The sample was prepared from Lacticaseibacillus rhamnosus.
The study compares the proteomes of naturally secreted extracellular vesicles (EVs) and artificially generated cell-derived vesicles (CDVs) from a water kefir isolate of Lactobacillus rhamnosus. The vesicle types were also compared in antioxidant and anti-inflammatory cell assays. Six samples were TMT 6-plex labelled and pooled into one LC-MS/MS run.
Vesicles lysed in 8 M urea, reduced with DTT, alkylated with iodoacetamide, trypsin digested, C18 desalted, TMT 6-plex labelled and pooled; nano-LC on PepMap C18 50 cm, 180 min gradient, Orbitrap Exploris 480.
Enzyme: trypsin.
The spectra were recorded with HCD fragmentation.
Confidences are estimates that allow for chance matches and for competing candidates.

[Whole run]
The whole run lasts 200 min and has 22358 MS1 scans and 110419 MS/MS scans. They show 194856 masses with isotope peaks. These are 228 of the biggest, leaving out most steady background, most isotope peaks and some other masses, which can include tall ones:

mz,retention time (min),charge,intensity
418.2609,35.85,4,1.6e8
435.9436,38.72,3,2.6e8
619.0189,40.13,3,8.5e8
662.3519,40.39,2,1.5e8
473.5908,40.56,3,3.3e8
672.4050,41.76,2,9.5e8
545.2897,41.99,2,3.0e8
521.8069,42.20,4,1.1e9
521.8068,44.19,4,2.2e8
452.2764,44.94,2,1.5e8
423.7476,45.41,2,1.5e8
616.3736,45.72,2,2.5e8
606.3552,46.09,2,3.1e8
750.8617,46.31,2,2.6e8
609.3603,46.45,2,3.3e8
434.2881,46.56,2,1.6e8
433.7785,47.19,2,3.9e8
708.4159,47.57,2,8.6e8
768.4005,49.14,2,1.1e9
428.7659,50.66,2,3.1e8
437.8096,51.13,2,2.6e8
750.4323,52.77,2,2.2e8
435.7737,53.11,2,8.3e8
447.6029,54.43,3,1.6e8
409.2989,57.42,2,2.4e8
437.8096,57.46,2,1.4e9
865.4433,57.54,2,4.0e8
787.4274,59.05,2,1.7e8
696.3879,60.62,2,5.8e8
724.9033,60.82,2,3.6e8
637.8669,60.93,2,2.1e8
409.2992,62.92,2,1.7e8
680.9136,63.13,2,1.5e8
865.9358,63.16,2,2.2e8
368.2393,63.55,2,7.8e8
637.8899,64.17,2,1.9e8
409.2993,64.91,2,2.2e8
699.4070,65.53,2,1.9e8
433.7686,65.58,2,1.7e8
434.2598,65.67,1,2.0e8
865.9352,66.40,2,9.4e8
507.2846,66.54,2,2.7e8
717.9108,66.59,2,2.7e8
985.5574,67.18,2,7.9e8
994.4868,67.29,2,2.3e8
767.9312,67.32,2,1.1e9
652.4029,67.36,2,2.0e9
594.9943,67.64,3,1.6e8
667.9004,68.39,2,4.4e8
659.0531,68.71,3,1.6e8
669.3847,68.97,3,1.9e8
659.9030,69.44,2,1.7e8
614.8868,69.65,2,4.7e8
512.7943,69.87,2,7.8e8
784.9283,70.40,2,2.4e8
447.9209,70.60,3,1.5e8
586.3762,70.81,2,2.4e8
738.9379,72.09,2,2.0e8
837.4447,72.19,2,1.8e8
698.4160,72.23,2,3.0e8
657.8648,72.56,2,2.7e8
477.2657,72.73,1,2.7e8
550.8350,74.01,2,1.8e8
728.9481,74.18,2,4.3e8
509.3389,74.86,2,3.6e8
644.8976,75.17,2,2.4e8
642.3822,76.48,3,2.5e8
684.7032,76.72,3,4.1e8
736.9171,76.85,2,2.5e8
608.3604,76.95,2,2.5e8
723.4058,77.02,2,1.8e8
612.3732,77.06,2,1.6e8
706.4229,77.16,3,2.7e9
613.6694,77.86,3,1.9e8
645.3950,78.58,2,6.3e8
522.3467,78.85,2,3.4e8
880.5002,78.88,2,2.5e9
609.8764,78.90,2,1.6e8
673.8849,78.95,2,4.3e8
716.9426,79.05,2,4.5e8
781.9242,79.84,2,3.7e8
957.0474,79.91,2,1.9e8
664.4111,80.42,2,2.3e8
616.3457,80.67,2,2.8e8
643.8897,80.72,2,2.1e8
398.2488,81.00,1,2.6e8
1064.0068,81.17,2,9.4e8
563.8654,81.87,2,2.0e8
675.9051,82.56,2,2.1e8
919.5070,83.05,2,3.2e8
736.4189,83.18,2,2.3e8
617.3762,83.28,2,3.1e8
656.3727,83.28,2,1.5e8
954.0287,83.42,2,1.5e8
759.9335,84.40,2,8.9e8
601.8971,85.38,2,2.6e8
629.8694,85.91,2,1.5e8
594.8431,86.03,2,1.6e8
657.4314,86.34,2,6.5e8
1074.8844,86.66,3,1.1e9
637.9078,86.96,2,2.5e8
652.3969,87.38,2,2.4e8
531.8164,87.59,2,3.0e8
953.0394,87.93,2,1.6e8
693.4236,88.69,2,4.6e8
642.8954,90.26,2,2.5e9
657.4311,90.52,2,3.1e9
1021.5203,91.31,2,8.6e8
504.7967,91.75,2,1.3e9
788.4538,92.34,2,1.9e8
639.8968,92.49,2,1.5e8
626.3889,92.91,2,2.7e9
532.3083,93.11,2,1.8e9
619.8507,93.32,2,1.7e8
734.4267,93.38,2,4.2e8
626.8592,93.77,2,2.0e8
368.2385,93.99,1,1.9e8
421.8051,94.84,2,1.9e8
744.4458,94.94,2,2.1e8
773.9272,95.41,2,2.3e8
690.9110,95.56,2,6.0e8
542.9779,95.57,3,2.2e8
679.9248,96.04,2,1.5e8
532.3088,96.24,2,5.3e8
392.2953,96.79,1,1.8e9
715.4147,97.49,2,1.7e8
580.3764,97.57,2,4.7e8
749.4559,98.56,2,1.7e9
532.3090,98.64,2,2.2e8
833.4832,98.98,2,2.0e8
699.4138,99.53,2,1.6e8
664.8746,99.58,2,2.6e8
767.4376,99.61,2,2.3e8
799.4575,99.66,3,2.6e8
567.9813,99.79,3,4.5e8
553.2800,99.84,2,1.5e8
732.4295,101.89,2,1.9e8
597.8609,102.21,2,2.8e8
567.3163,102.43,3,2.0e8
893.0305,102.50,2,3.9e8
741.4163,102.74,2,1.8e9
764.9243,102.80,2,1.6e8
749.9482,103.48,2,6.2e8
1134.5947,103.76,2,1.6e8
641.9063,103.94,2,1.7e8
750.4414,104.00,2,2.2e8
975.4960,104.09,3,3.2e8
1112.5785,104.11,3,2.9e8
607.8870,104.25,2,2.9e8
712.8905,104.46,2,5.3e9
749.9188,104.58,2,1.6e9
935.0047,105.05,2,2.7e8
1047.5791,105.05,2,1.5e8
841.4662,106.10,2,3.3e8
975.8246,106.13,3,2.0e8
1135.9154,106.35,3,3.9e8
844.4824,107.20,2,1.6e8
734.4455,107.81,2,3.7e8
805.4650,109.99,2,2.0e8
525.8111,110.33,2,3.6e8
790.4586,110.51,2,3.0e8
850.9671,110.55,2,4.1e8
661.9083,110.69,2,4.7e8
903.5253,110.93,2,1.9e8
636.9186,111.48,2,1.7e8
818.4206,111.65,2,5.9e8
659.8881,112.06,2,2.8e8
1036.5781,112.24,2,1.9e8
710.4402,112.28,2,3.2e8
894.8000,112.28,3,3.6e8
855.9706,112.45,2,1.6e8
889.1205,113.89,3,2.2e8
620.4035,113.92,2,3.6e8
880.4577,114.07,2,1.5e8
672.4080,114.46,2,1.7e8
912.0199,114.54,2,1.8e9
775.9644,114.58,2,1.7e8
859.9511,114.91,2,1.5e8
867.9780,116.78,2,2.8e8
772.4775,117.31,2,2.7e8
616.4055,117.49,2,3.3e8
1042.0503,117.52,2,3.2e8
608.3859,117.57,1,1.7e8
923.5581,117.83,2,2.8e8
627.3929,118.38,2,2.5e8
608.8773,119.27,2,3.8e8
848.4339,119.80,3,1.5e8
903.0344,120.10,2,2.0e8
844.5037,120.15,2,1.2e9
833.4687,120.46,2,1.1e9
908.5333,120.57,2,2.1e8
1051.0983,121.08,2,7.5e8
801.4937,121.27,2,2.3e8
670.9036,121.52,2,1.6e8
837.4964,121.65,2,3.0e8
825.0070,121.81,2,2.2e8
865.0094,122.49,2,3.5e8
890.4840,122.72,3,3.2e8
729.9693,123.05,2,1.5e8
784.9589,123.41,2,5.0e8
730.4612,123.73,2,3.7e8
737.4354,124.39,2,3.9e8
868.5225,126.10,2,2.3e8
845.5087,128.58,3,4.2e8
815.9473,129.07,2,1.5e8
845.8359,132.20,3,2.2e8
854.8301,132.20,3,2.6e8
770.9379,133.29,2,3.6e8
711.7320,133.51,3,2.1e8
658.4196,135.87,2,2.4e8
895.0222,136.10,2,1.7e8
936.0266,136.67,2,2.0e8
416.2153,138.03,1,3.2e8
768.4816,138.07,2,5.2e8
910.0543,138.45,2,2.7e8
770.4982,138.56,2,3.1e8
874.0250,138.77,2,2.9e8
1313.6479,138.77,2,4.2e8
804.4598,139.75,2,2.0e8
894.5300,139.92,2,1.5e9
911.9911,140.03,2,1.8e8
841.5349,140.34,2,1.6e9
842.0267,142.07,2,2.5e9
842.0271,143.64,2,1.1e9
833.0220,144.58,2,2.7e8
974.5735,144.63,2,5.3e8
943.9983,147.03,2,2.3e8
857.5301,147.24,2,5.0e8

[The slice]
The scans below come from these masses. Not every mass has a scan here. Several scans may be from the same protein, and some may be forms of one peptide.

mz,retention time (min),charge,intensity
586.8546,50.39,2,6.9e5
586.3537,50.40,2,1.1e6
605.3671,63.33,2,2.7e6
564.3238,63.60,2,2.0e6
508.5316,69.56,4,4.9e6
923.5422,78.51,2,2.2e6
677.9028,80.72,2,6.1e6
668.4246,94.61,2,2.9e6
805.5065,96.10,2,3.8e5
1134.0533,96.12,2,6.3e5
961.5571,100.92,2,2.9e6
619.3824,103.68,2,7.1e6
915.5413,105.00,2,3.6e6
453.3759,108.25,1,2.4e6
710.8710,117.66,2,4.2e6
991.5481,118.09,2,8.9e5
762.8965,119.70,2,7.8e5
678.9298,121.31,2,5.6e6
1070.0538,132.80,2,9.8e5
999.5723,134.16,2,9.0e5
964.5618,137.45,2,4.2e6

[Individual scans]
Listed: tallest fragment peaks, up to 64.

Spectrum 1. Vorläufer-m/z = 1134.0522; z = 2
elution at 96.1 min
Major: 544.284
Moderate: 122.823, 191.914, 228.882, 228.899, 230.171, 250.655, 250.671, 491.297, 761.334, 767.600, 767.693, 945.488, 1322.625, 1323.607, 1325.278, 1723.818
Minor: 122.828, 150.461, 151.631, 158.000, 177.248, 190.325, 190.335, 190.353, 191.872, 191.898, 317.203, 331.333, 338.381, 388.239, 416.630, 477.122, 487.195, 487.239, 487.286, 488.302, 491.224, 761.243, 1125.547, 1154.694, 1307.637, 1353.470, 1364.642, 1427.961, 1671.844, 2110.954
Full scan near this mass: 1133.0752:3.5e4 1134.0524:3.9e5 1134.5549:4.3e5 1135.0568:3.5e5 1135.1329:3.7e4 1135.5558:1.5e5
Matched peaks: 230.171 is tag ion | 317.203 is b1+ | 388.239 is b2+ | 544.284 is y5+ | 945.488 is b9+ | 1125.547 is p-NH3++ | 1307.637 is b13+ | 1322.625 is y13+ | 1723.818 is b17+
Putative peptide: [+229.1629]-SAGAGGLSDGAYAVAMDPNTGR (low, 60%)

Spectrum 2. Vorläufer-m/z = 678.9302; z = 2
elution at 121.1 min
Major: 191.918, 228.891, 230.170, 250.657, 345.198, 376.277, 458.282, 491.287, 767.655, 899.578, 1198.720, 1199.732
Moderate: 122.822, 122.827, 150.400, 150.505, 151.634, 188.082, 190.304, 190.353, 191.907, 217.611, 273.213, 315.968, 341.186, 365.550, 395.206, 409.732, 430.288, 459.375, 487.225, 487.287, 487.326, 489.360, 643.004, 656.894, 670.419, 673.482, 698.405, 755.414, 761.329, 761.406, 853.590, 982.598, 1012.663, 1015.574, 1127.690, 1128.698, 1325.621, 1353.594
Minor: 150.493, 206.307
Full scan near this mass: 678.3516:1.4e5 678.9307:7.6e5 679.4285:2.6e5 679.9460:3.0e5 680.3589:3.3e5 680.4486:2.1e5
Matched peaks: 230.170 is tag ion | 345.198 is b1+ | 376.277 is y1+ | 430.288 is a2+ | 458.282 is b2+ | 489.360 is y2+ | 670.419 is p-NH3++ | 673.482 is y4+ | 755.414 is b5+ | 899.578 is y6+ | 1012.663 is y7+
Putative peptide: [+229.1629]-DLPEALLK[+229.1629] (fairly high, 85%)

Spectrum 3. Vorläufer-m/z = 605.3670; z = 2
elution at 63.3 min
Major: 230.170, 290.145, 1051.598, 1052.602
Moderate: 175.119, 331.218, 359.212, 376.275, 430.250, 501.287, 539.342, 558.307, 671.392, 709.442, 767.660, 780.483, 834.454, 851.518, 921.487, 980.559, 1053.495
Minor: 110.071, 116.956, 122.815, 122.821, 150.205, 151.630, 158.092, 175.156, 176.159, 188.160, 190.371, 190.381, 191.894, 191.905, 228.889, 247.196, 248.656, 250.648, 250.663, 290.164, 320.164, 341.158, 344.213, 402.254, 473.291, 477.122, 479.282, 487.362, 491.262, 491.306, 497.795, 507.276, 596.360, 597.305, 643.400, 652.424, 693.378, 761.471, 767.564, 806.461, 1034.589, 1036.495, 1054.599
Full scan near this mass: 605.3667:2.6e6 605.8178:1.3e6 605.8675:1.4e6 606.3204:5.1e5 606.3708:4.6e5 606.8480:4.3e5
Matched peaks: 230.170 is tag ion | 331.218 is a1+ | 359.212 is b1+ | 376.275 is y1+ | 402.254 is a2+ | 430.250 is b2+ | 473.291 is a3+ | 501.287 is b3+ | 539.342 is y2+ | 558.307 is b4+ | 596.360 is p-H2O++ | 643.400 is a5+ | 652.424 is y3+ | 671.392 is b5+ | 709.442 is y4+ | 780.483 is y5+ | 806.461 is a6+ | 834.454 is b6+ | 851.518 is y6+
Putative peptide: [+229.1629]-EAAGLYK[+229.1629] (high, 99%)

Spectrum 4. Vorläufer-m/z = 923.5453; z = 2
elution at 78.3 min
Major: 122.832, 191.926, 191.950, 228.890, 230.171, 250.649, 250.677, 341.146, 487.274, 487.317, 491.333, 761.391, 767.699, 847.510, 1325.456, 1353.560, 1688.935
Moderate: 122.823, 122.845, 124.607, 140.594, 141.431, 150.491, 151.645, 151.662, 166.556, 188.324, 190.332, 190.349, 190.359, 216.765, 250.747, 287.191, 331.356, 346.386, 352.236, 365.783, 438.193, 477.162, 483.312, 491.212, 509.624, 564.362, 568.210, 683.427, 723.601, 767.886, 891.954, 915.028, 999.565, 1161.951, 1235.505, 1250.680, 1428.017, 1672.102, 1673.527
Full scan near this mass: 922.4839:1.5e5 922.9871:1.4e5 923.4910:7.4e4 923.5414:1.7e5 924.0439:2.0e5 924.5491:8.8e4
Matched peaks: 230.171 is tag ion | 287.191 is b1+ | 483.312 is b3+ | 683.427 is b5+ | 847.510 is y6+ | 915.028 is p-NH3++ | 999.565 is b8+ | 1250.680 is y10+
Putative peptide: [+229.1629]-GPVLSSTQPSVTSK[+229.1629] (medium, 75%)

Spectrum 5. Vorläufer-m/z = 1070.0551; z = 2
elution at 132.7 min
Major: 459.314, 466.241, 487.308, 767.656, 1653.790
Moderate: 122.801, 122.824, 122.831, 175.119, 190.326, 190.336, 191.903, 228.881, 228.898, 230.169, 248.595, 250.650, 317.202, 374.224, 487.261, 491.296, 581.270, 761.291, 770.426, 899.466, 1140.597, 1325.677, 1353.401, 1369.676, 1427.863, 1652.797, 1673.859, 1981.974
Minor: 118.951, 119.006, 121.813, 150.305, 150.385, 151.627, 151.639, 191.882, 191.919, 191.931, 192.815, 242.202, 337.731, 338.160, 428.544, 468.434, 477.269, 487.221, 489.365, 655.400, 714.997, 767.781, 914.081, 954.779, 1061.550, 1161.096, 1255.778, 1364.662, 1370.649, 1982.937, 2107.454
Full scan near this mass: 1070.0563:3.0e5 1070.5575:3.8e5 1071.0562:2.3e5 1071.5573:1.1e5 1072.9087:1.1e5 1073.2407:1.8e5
Matched peaks: 175.119 is y1+ | 230.169 is tag ion | 317.202 is b1+ | 374.224 is b2+ | 459.314 is a3+ | 466.241 is y4+ | 487.308 is b3+ | 581.270 is y5+ | 655.400 is b5+ | 770.426 is b6+ | 899.466 is b7+ | 1369.676 is y12+ | 1652.797 is y15+ | 1653.790 is y15+ isotope | 1673.859 is b14+
Putative peptide: [+229.1629]-SGLPADELQAYLAN[+0.9840]GYAR (high, 99%)

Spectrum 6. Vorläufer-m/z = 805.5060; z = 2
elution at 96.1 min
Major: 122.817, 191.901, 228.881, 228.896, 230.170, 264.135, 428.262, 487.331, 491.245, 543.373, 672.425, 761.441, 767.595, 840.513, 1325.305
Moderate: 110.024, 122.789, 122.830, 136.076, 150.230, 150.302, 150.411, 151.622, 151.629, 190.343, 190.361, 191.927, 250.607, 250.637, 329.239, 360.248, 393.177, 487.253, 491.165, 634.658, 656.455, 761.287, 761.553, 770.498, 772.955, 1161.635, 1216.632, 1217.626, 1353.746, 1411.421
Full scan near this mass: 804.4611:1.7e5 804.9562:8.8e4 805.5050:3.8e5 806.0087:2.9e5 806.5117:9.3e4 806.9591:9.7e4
Matched peaks: 230.170 is tag ion | 329.239 is b1+ | 543.373 is b3+ | 656.455 is b4+ | 672.425 is y4+ | 770.498 is b5+ | 840.513 is y6+
Putative peptide: [+229.1629]-VTILNPAPAQK[+229.1629] (medium, 75%)

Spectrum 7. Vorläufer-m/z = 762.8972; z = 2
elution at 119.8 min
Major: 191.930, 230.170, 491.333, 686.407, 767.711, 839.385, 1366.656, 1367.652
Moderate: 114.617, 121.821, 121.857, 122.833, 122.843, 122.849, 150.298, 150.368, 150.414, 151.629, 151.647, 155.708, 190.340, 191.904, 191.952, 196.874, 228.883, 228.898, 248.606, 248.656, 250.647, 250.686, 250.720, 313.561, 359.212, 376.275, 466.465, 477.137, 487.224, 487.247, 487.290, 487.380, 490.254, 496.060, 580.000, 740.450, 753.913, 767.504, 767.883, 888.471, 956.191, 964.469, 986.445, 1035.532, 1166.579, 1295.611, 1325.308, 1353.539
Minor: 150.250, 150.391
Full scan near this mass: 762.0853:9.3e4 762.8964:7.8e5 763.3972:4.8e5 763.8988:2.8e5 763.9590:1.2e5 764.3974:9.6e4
Matched peaks: 230.170 is tag ion | 359.212 is b1+ | 376.275 is y1+ | 490.254 is b2+ | 686.407 is y3+ | 839.385 is b5+ | 888.471 is y5+ | 986.445 is b6+ | 1035.532 is y6+ | 1166.579 is y7+
Putative peptide: [+229.1629]-EMFSDFYK[+229.1629] (high, 99%)

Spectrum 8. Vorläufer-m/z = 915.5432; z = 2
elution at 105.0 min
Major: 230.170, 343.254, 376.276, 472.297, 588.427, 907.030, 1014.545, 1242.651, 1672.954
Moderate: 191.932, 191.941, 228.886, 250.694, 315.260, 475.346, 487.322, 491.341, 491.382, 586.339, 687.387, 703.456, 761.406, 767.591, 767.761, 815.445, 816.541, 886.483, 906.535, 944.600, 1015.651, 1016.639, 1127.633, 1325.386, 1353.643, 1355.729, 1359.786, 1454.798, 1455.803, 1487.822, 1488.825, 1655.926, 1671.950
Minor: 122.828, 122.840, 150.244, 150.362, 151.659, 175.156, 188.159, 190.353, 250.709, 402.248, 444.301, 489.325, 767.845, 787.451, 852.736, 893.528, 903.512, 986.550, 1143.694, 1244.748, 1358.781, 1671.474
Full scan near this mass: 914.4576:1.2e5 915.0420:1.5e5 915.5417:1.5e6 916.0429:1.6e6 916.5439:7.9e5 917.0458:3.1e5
Matched peaks: 230.170 is tag ion | 315.260 is a1+ | 343.254 is b1+ | 376.276 is y1+ | 444.301 is a2+ | 472.297 is b2+ | 475.346 is y2+ | 586.339 is b3+ | 588.427 is y3+ | 687.387 is b4+ | 703.456 is y4+ | 787.451 is a5+ | 815.445 is b5+ | 816.541 is y5+ | 886.483 is b6+ | 906.535 is p-H2O++ | 907.030 is p-NH3++ | 944.600 is y6+ | 986.550 is a7+ | 1014.545 is b7+ | 1127.633 is b8+ | 1143.694 is y8+ | 1242.651 is b9+ | 1244.748 is y9+ | 1355.729 is b10+ | 1358.781 is y10+ | 1359.786 is y10+ isotope | 1454.798 is b11+ | 1455.803 is b11+ isotope | 1487.822 is y11+ | 1488.825 is y11+ isotope
Putative peptide: [+229.1629]-IENTQAQIDLVK[+229.1629] (high, 99%)

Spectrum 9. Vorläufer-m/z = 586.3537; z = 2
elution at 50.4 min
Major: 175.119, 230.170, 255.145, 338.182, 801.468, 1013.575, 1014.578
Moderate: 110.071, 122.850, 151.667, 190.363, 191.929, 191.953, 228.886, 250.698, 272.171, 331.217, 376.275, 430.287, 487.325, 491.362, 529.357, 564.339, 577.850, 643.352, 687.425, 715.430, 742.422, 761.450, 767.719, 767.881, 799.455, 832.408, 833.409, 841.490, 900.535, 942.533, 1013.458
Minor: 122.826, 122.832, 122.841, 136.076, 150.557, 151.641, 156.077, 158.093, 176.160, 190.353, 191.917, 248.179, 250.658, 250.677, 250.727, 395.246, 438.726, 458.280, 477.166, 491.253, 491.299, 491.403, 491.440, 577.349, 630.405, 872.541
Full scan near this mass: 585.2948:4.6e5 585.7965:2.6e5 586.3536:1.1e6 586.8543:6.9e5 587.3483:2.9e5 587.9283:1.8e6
Matched peaks: 158.093 is y1-NH3+ | 175.119 is y1+ | 230.170 is tag ion | 255.145 is y2-NH3+ | 272.171 is y2+ | 331.217 is b1+ | 430.287 is b2+ | 529.357 is b3+ | 577.349 is p-H2O++ | 577.850 is p-H2O++ isotope | 630.405 is b4+ | 643.352 is y6+ | 687.425 is b5+ | 742.422 is y7+ | 801.468 is b6+ | 841.490 is y8+ | 872.541 is a7+ | 900.535 is b7+
Putative peptide: [+229.1629]-TVVTGNVPR (high, 99%)

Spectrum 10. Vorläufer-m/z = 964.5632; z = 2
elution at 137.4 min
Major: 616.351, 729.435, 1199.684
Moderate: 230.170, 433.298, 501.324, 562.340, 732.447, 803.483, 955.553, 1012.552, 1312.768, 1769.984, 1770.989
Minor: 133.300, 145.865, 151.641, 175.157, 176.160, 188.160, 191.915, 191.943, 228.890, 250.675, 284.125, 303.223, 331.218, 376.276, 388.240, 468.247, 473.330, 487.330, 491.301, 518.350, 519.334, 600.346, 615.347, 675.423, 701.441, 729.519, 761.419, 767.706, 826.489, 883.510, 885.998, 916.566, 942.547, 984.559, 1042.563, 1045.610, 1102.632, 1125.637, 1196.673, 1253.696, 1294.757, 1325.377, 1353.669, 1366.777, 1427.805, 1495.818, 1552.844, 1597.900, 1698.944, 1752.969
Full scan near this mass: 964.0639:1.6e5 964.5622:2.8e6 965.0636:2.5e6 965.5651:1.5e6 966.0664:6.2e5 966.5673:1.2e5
Matched peaks: 230.170 is tag ion | 284.125 is PGE internal | 303.223 is a1+ | 331.218 is b1+ | 376.276 is y1+ | 388.240 is b2+ | 433.298 is y2+ | 468.247 is PGEIA internal | 473.330 is a3+ | 501.324 is b3+ | 562.340 is y3+ | 600.346 is y10++ | 616.351 is b4+ | 675.423 is y4+ | 701.441 is a5+ | 729.435 is b5+ | 732.447 is y5+ | 803.483 is y6+ | 826.489 is b6+ | 883.510 is b7+ | 916.566 is y7+ | 955.553 is p-H2O++ | 984.559 is a8+ | 1012.552 is b8+ | 1045.610 is y8+ | 1102.632 is y9+ | 1125.637 is b9+ | 1196.673 is b10+ | 1199.684 is y10+ | 1253.696 is b11+ | 1294.757 is y11-H2O+ | 1312.768 is y11+ | 1366.777 is b12+ | 1427.805 is y12+ | 1495.818 is b13+ | 1552.844 is b14+ | 1597.900 is y14+
Putative peptide: [+229.1629]-TGIDLPGEIAGLEGK[+229.1629] (high, 99%)

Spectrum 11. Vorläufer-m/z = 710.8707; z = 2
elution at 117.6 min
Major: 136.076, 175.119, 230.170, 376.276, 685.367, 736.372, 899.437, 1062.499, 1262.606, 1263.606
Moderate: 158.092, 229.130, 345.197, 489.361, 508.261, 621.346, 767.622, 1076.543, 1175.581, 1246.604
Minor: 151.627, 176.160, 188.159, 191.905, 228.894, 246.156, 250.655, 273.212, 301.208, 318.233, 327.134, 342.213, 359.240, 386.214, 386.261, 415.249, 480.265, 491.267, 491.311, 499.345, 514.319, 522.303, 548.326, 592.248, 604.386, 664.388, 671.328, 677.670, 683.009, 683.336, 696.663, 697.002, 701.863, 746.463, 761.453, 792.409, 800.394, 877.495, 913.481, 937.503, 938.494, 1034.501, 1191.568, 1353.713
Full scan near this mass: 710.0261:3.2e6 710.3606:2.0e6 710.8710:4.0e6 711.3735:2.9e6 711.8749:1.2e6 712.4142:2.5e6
Matched peaks: 136.076 is imm(Y) | 158.092 is y1-NH3+ | 175.119 is y1+ | 229.130 is y2-NH3+ | 230.170 is tag ion | 246.156 is y2+ | 327.134 is YY internal | 342.213 is y3-NH3+ | 345.197 is b1+ | 359.240 is y3+ | 480.265 is a2+ | 508.261 is b2+ | 522.303 is y4+ | 621.346 is b3+ | 685.367 is y5+ | 701.863 is p-H2O++ | 736.372 is b4+ | 800.394 is y6+ | 899.437 is b5+ | 913.481 is y7+ | 1034.501 is a6+ | 1062.499 is b6+ | 1076.543 is y8+ | 1175.581 is b7+
Putative peptide: [+229.1629]-DYIDYYLAR (high, 99%)

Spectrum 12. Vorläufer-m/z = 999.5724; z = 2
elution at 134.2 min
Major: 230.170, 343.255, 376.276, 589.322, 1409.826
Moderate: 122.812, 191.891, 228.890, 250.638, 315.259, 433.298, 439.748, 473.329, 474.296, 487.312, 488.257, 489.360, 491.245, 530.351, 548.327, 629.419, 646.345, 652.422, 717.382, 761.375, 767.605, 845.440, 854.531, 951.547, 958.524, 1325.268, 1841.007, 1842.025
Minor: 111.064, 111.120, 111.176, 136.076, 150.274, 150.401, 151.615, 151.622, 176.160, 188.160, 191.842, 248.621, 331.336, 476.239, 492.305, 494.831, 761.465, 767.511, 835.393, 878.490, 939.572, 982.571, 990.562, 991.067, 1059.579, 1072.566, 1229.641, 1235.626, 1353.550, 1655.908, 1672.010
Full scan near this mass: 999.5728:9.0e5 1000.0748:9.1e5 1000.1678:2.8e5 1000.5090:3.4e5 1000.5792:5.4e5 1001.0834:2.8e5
Matched peaks: 136.076 is imm(Y) | 230.170 is tag ion | 315.259 is a1+ | 343.255 is b1+ | 376.276 is y1+ | 474.296 is b2+ | 489.360 is y2+ | 589.322 is b3+ | 646.345 is b4+ | 652.422 is y3+ | 717.382 is b5+ | 939.572 is y6+ | 990.562 is p-H2O++ | 991.067 is p-NH3++ | 1059.579 is b8+ | 1229.641 is b10-H2O+ | 1409.826 is y11+ | 1655.908 is y13+
Putative peptide: [+229.1629]-IMN[+0.9840]GATQLSTVYLK[+229.1629] (high, 98%)

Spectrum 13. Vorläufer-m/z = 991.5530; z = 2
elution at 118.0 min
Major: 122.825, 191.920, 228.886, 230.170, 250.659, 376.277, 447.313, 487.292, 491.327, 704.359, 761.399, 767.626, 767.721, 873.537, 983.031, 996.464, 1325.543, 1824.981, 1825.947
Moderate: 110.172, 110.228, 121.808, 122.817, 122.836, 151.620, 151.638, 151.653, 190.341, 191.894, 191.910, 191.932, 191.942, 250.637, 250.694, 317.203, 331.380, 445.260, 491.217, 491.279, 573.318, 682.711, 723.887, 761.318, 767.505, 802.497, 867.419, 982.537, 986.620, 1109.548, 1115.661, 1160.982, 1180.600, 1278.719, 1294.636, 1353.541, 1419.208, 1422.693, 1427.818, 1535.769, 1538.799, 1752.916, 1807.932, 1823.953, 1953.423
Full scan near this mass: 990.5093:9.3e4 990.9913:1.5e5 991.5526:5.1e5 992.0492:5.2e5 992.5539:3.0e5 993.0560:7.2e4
Matched peaks: 230.170 is tag ion | 317.203 is b1+ | 376.277 is y1+ | 445.260 is b2+ | 447.313 is y2+ | 573.318 is b3+ | 704.359 is b4+ | 802.497 is y5+ | 867.419 is b5+ | 873.537 is y6+ | 982.537 is p-H2O++ | 983.031 is p-NH3++ | 986.620 is y7+ | 996.464 is b6+ | 1109.548 is b7+ | 1115.661 is y8+ | 1278.719 is y9+ | 1294.636 is b9+ | 1422.693 is b10+ | 1535.769 is b11+
Putative peptide: [+229.1629]-SQQMYEIANQLAK[+229.1629] (fairly high, 90%)

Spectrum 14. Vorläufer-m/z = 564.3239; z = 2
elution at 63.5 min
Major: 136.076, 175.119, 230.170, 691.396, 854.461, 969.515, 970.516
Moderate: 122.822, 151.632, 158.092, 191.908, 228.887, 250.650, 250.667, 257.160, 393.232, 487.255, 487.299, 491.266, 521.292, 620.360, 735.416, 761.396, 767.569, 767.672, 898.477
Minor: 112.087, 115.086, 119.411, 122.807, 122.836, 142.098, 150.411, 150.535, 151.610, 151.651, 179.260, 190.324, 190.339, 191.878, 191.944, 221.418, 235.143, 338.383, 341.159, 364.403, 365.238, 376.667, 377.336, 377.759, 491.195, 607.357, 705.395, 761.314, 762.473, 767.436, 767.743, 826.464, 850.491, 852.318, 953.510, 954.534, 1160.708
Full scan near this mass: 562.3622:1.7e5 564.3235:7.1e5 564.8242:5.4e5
Matched peaks: 112.087 is imm(R-NH3) | 136.076 is imm(Y) | 158.092 is y1-NH3+ | 175.119 is y1+ | 230.170 is tag ion | 257.160 is y2-NH3+ | 365.238 is a1+ | 393.232 is b1+ | 491.266 is y4-NH3+ | 521.292 is b2+ | 607.357 is y5+ | 620.360 is b3+ | 691.396 is b4+ | 735.416 is y6+ | 826.464 is a5+ | 854.461 is b5+
Putative peptide: [+229.1629]-YQVAYVR (fairly high, 90%)

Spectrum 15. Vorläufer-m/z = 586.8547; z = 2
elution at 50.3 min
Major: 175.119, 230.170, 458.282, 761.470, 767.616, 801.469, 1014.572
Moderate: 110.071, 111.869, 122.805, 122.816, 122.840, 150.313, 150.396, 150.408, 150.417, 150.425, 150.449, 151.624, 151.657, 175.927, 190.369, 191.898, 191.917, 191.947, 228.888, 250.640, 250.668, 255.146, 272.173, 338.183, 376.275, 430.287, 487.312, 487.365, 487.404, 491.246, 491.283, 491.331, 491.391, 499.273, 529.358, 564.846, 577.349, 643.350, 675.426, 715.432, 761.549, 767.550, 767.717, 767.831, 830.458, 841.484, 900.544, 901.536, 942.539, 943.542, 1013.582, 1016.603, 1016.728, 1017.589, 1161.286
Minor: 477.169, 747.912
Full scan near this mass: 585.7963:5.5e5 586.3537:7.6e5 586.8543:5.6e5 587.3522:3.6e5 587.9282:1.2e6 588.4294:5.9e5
Matched peaks: 175.119 is y1+ | 230.170 is tag ion | 255.146 is y2-NH3+ | 272.173 is y2+ | 430.287 is b2+ | 529.358 is b3+ | 577.349 is p-H2O++ | 643.350 is y6+ | 801.469 is b6+ | 841.484 is y8+ | 900.544 is b7+
Putative peptide: [+229.1629]-TVVTGNVPR isolated at M+1 (high, 99%)

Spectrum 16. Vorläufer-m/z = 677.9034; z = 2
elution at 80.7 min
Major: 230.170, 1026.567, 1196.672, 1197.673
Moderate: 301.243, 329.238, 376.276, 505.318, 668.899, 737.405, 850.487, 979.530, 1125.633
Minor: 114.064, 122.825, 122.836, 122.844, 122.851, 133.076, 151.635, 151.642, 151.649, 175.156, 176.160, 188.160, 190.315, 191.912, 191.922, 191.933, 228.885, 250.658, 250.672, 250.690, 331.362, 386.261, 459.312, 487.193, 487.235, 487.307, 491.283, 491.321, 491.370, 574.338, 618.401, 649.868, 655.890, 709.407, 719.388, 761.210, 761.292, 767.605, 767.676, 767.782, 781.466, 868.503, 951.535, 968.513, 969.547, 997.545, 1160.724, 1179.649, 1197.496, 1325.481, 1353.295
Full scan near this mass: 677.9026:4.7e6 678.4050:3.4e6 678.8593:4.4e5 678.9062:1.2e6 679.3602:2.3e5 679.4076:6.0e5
Matched peaks: 230.170 is tag ion | 301.243 is a1+ | 329.238 is b1+ | 376.276 is y1+ | 386.261 is b2+ | 459.312 is a3+ | 487.307 is b3+ | 505.318 is y2+ | 574.338 is b4+ | 618.401 is y3+ | 668.899 is p-H2O++ | 709.407 is a5+ | 719.388 is b5-H2O+ | 737.405 is b5+ | 781.466 is y4+ | 850.487 is b6+ | 868.503 is y5+ | 951.535 is y6-H2O+ | 969.547 is y6+ | 979.530 is b7+ | 1026.567 is y7+
Putative peptide: [+229.1629]-VGTSYLEK[+229.1629] (high, 99%)

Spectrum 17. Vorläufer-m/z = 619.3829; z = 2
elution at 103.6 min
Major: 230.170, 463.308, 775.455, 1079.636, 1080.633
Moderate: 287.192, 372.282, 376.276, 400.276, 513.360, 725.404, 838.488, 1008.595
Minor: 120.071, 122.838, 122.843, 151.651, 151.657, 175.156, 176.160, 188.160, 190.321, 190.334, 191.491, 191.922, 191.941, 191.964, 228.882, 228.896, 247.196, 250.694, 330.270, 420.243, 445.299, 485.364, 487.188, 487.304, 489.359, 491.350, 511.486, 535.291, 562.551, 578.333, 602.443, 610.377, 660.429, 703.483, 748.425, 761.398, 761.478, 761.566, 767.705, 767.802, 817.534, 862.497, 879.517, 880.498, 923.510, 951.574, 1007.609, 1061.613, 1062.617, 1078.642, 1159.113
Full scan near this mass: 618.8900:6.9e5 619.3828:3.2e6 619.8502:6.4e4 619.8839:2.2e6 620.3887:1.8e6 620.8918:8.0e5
Matched peaks: 230.170 is tag ion | 287.192 is b1+ | 372.282 is a2+ | 376.276 is y1+ | 400.276 is b2+ | 445.299 is y2-H2O+ | 463.308 is y2+ | 485.364 is a3+ | 513.360 is b3+ | 578.333 is y3+ | 610.377 is p-H2O++ | 660.429 is b4+ | 725.404 is y4+ | 775.455 is b5+ | 838.488 is y5+ | 951.574 is y6+
Putative peptide: [+229.1629]-GLIFDSK[+229.1629] (high, 99%)

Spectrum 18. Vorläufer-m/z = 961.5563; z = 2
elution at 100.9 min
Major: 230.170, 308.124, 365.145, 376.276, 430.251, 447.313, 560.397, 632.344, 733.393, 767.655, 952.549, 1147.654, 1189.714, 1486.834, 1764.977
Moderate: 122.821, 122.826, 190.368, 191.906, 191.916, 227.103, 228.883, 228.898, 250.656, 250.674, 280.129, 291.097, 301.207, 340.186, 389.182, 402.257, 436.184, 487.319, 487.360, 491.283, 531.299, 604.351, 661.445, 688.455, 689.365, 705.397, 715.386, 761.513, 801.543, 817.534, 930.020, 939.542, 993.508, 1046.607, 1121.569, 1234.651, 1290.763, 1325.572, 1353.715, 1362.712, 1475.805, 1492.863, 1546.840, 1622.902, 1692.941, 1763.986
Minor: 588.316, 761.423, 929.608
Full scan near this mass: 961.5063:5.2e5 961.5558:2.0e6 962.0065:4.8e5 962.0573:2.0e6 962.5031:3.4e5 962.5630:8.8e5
Matched peaks: 230.170 is tag ion | 301.207 is b1+ | 376.276 is y1+ | 389.182 is PYQ internal | 402.257 is a2+ | 430.251 is b2+ | 447.313 is y2+ | 531.299 is b3+ | 560.397 is y3+ | 604.351 is a4+ | 632.344 is b4+ | 688.455 is y4+ | 705.397 is a5+ | 715.386 is b5-H2O+ | 733.393 is b5+ | 801.543 is y5+ | 929.608 is y6+ | 952.549 is p-H2O++ | 993.508 is b7+ | 1121.569 is b8+ | 1189.714 is y8+ | 1234.651 is b9+ | 1290.763 is y9+ | 1362.712 is b10+ | 1475.805 is b11+ | 1492.863 is y11+ | 1546.840 is b12+
Putative peptide: [+229.1629]-AETTTPYQLQIAK[+229.1629] (high, 99%)

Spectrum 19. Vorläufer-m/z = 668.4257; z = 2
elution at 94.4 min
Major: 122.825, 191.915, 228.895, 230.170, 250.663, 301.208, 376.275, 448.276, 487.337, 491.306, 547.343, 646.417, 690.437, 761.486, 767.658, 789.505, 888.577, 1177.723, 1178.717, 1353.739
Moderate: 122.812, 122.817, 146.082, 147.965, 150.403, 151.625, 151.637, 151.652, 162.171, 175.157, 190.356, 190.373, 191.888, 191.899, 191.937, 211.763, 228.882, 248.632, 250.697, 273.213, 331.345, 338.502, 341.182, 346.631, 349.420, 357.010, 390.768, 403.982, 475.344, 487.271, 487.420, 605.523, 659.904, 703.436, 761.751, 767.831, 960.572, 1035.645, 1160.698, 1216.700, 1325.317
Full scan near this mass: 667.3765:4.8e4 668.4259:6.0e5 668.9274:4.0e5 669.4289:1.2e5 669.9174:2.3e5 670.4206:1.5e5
Matched peaks: 230.170 is tag ion | 273.213 is a1+ | 301.208 is b1+ | 376.275 is y1+ | 448.276 is b2+ | 475.344 is y2+ | 547.343 is b3+ | 646.417 is b4+ | 659.904 is p-NH3++ | 690.437 is y5+ | 703.436 is b5+ | 789.505 is y6+ | 888.577 is y7+ | 960.572 is b8+ | 1035.645 is y8+
Putative peptide: [+229.1629]-AFVVGSAVK[+229.1629] (high, 99%)

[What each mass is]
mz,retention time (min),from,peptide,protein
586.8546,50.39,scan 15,[+229.1629]-TVVTGNVPR isolated at M+1,Cell division protein FtsI (A0A180BN67)
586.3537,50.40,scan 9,[+229.1629]-TVVTGNVPR,Cell division protein FtsI (A0A180BN67)
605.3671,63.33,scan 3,[+229.1629]-EAAGLYK[+229.1629],Cell division protein FtsI (A0A180BN67)
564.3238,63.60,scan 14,[+229.1629]-YQVAYVR,Cell division protein FtsI (A0A180BN67)
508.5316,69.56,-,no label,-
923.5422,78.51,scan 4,[+229.1629]-GPVLSSTQPSVTSK[+229.1629] (uncertain),"Cell division protein FtsI (A0A180BN67), if the peptide is right"
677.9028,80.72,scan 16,[+229.1629]-VGTSYLEK[+229.1629],Cell division protein FtsI (A0A180BN67)
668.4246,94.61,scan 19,[+229.1629]-AFVVGSAVK[+229.1629],Cell division protein FtsI (A0A180BN67)
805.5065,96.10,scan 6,[+229.1629]-VTILNPAPAQK[+229.1629] (uncertain),"rbsK, if the peptide is right"
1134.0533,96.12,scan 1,[+229.1629]-SAGAGGLSDGAYAVAMDPNTGR (uncertain),"Cell division protein FtsI (A0A180BN67), if the peptide is right"
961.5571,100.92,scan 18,[+229.1629]-AETTTPYQLQIAK[+229.1629],Cell division protein FtsI (A0A180BN67)
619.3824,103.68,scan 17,[+229.1629]-GLIFDSK[+229.1629],Cell division protein FtsI (A0A180BN67)
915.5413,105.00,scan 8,[+229.1629]-IENTQAQIDLVK[+229.1629],Cell division protein FtsI (A0A180BN67)
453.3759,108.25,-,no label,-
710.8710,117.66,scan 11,[+229.1629]-DYIDYYLAR,Cell division protein FtsI (A0A180BN67)
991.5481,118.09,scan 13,[+229.1629]-SQQMYEIANQLAK[+229.1629],Cell division protein FtsI (A0A180BN67)
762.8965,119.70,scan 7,[+229.1629]-EMFSDFYK[+229.1629],Cell division protein FtsI (A0A180BN67)
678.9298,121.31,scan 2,[+229.1629]-DLPEALLK[+229.1629],rbsK
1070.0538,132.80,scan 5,[+229.1629]-SGLPADELQAYLAN[+0.9840]GYAR,Cell division protein FtsI (A0A180BN67)
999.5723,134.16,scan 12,[+229.1629]-IMN[+0.9840]GATQLSTVYLK[+229.1629],Cell division protein FtsI (A0A180BN67)
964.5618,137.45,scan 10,[+229.1629]-TGIDLPGEIAGLEGK[+229.1629],Cell division protein FtsI (A0A180BN67)

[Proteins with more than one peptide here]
- Scans 3, 5, 7, 8, 9, 10, 11, 12, 13, 14, 15, 16, 17, 18 and 19: 14 peptides of Cell division protein FtsI (BWR10_08065, A0A180BN67). These scans cover residues 59-74, 97-109, 122-130, 159-165, 177-197, 247-264, 268-275, 386-394, 494-508, 583-594 and 669-689 of its 708 residues. Scans 1 and 4 may belong here too.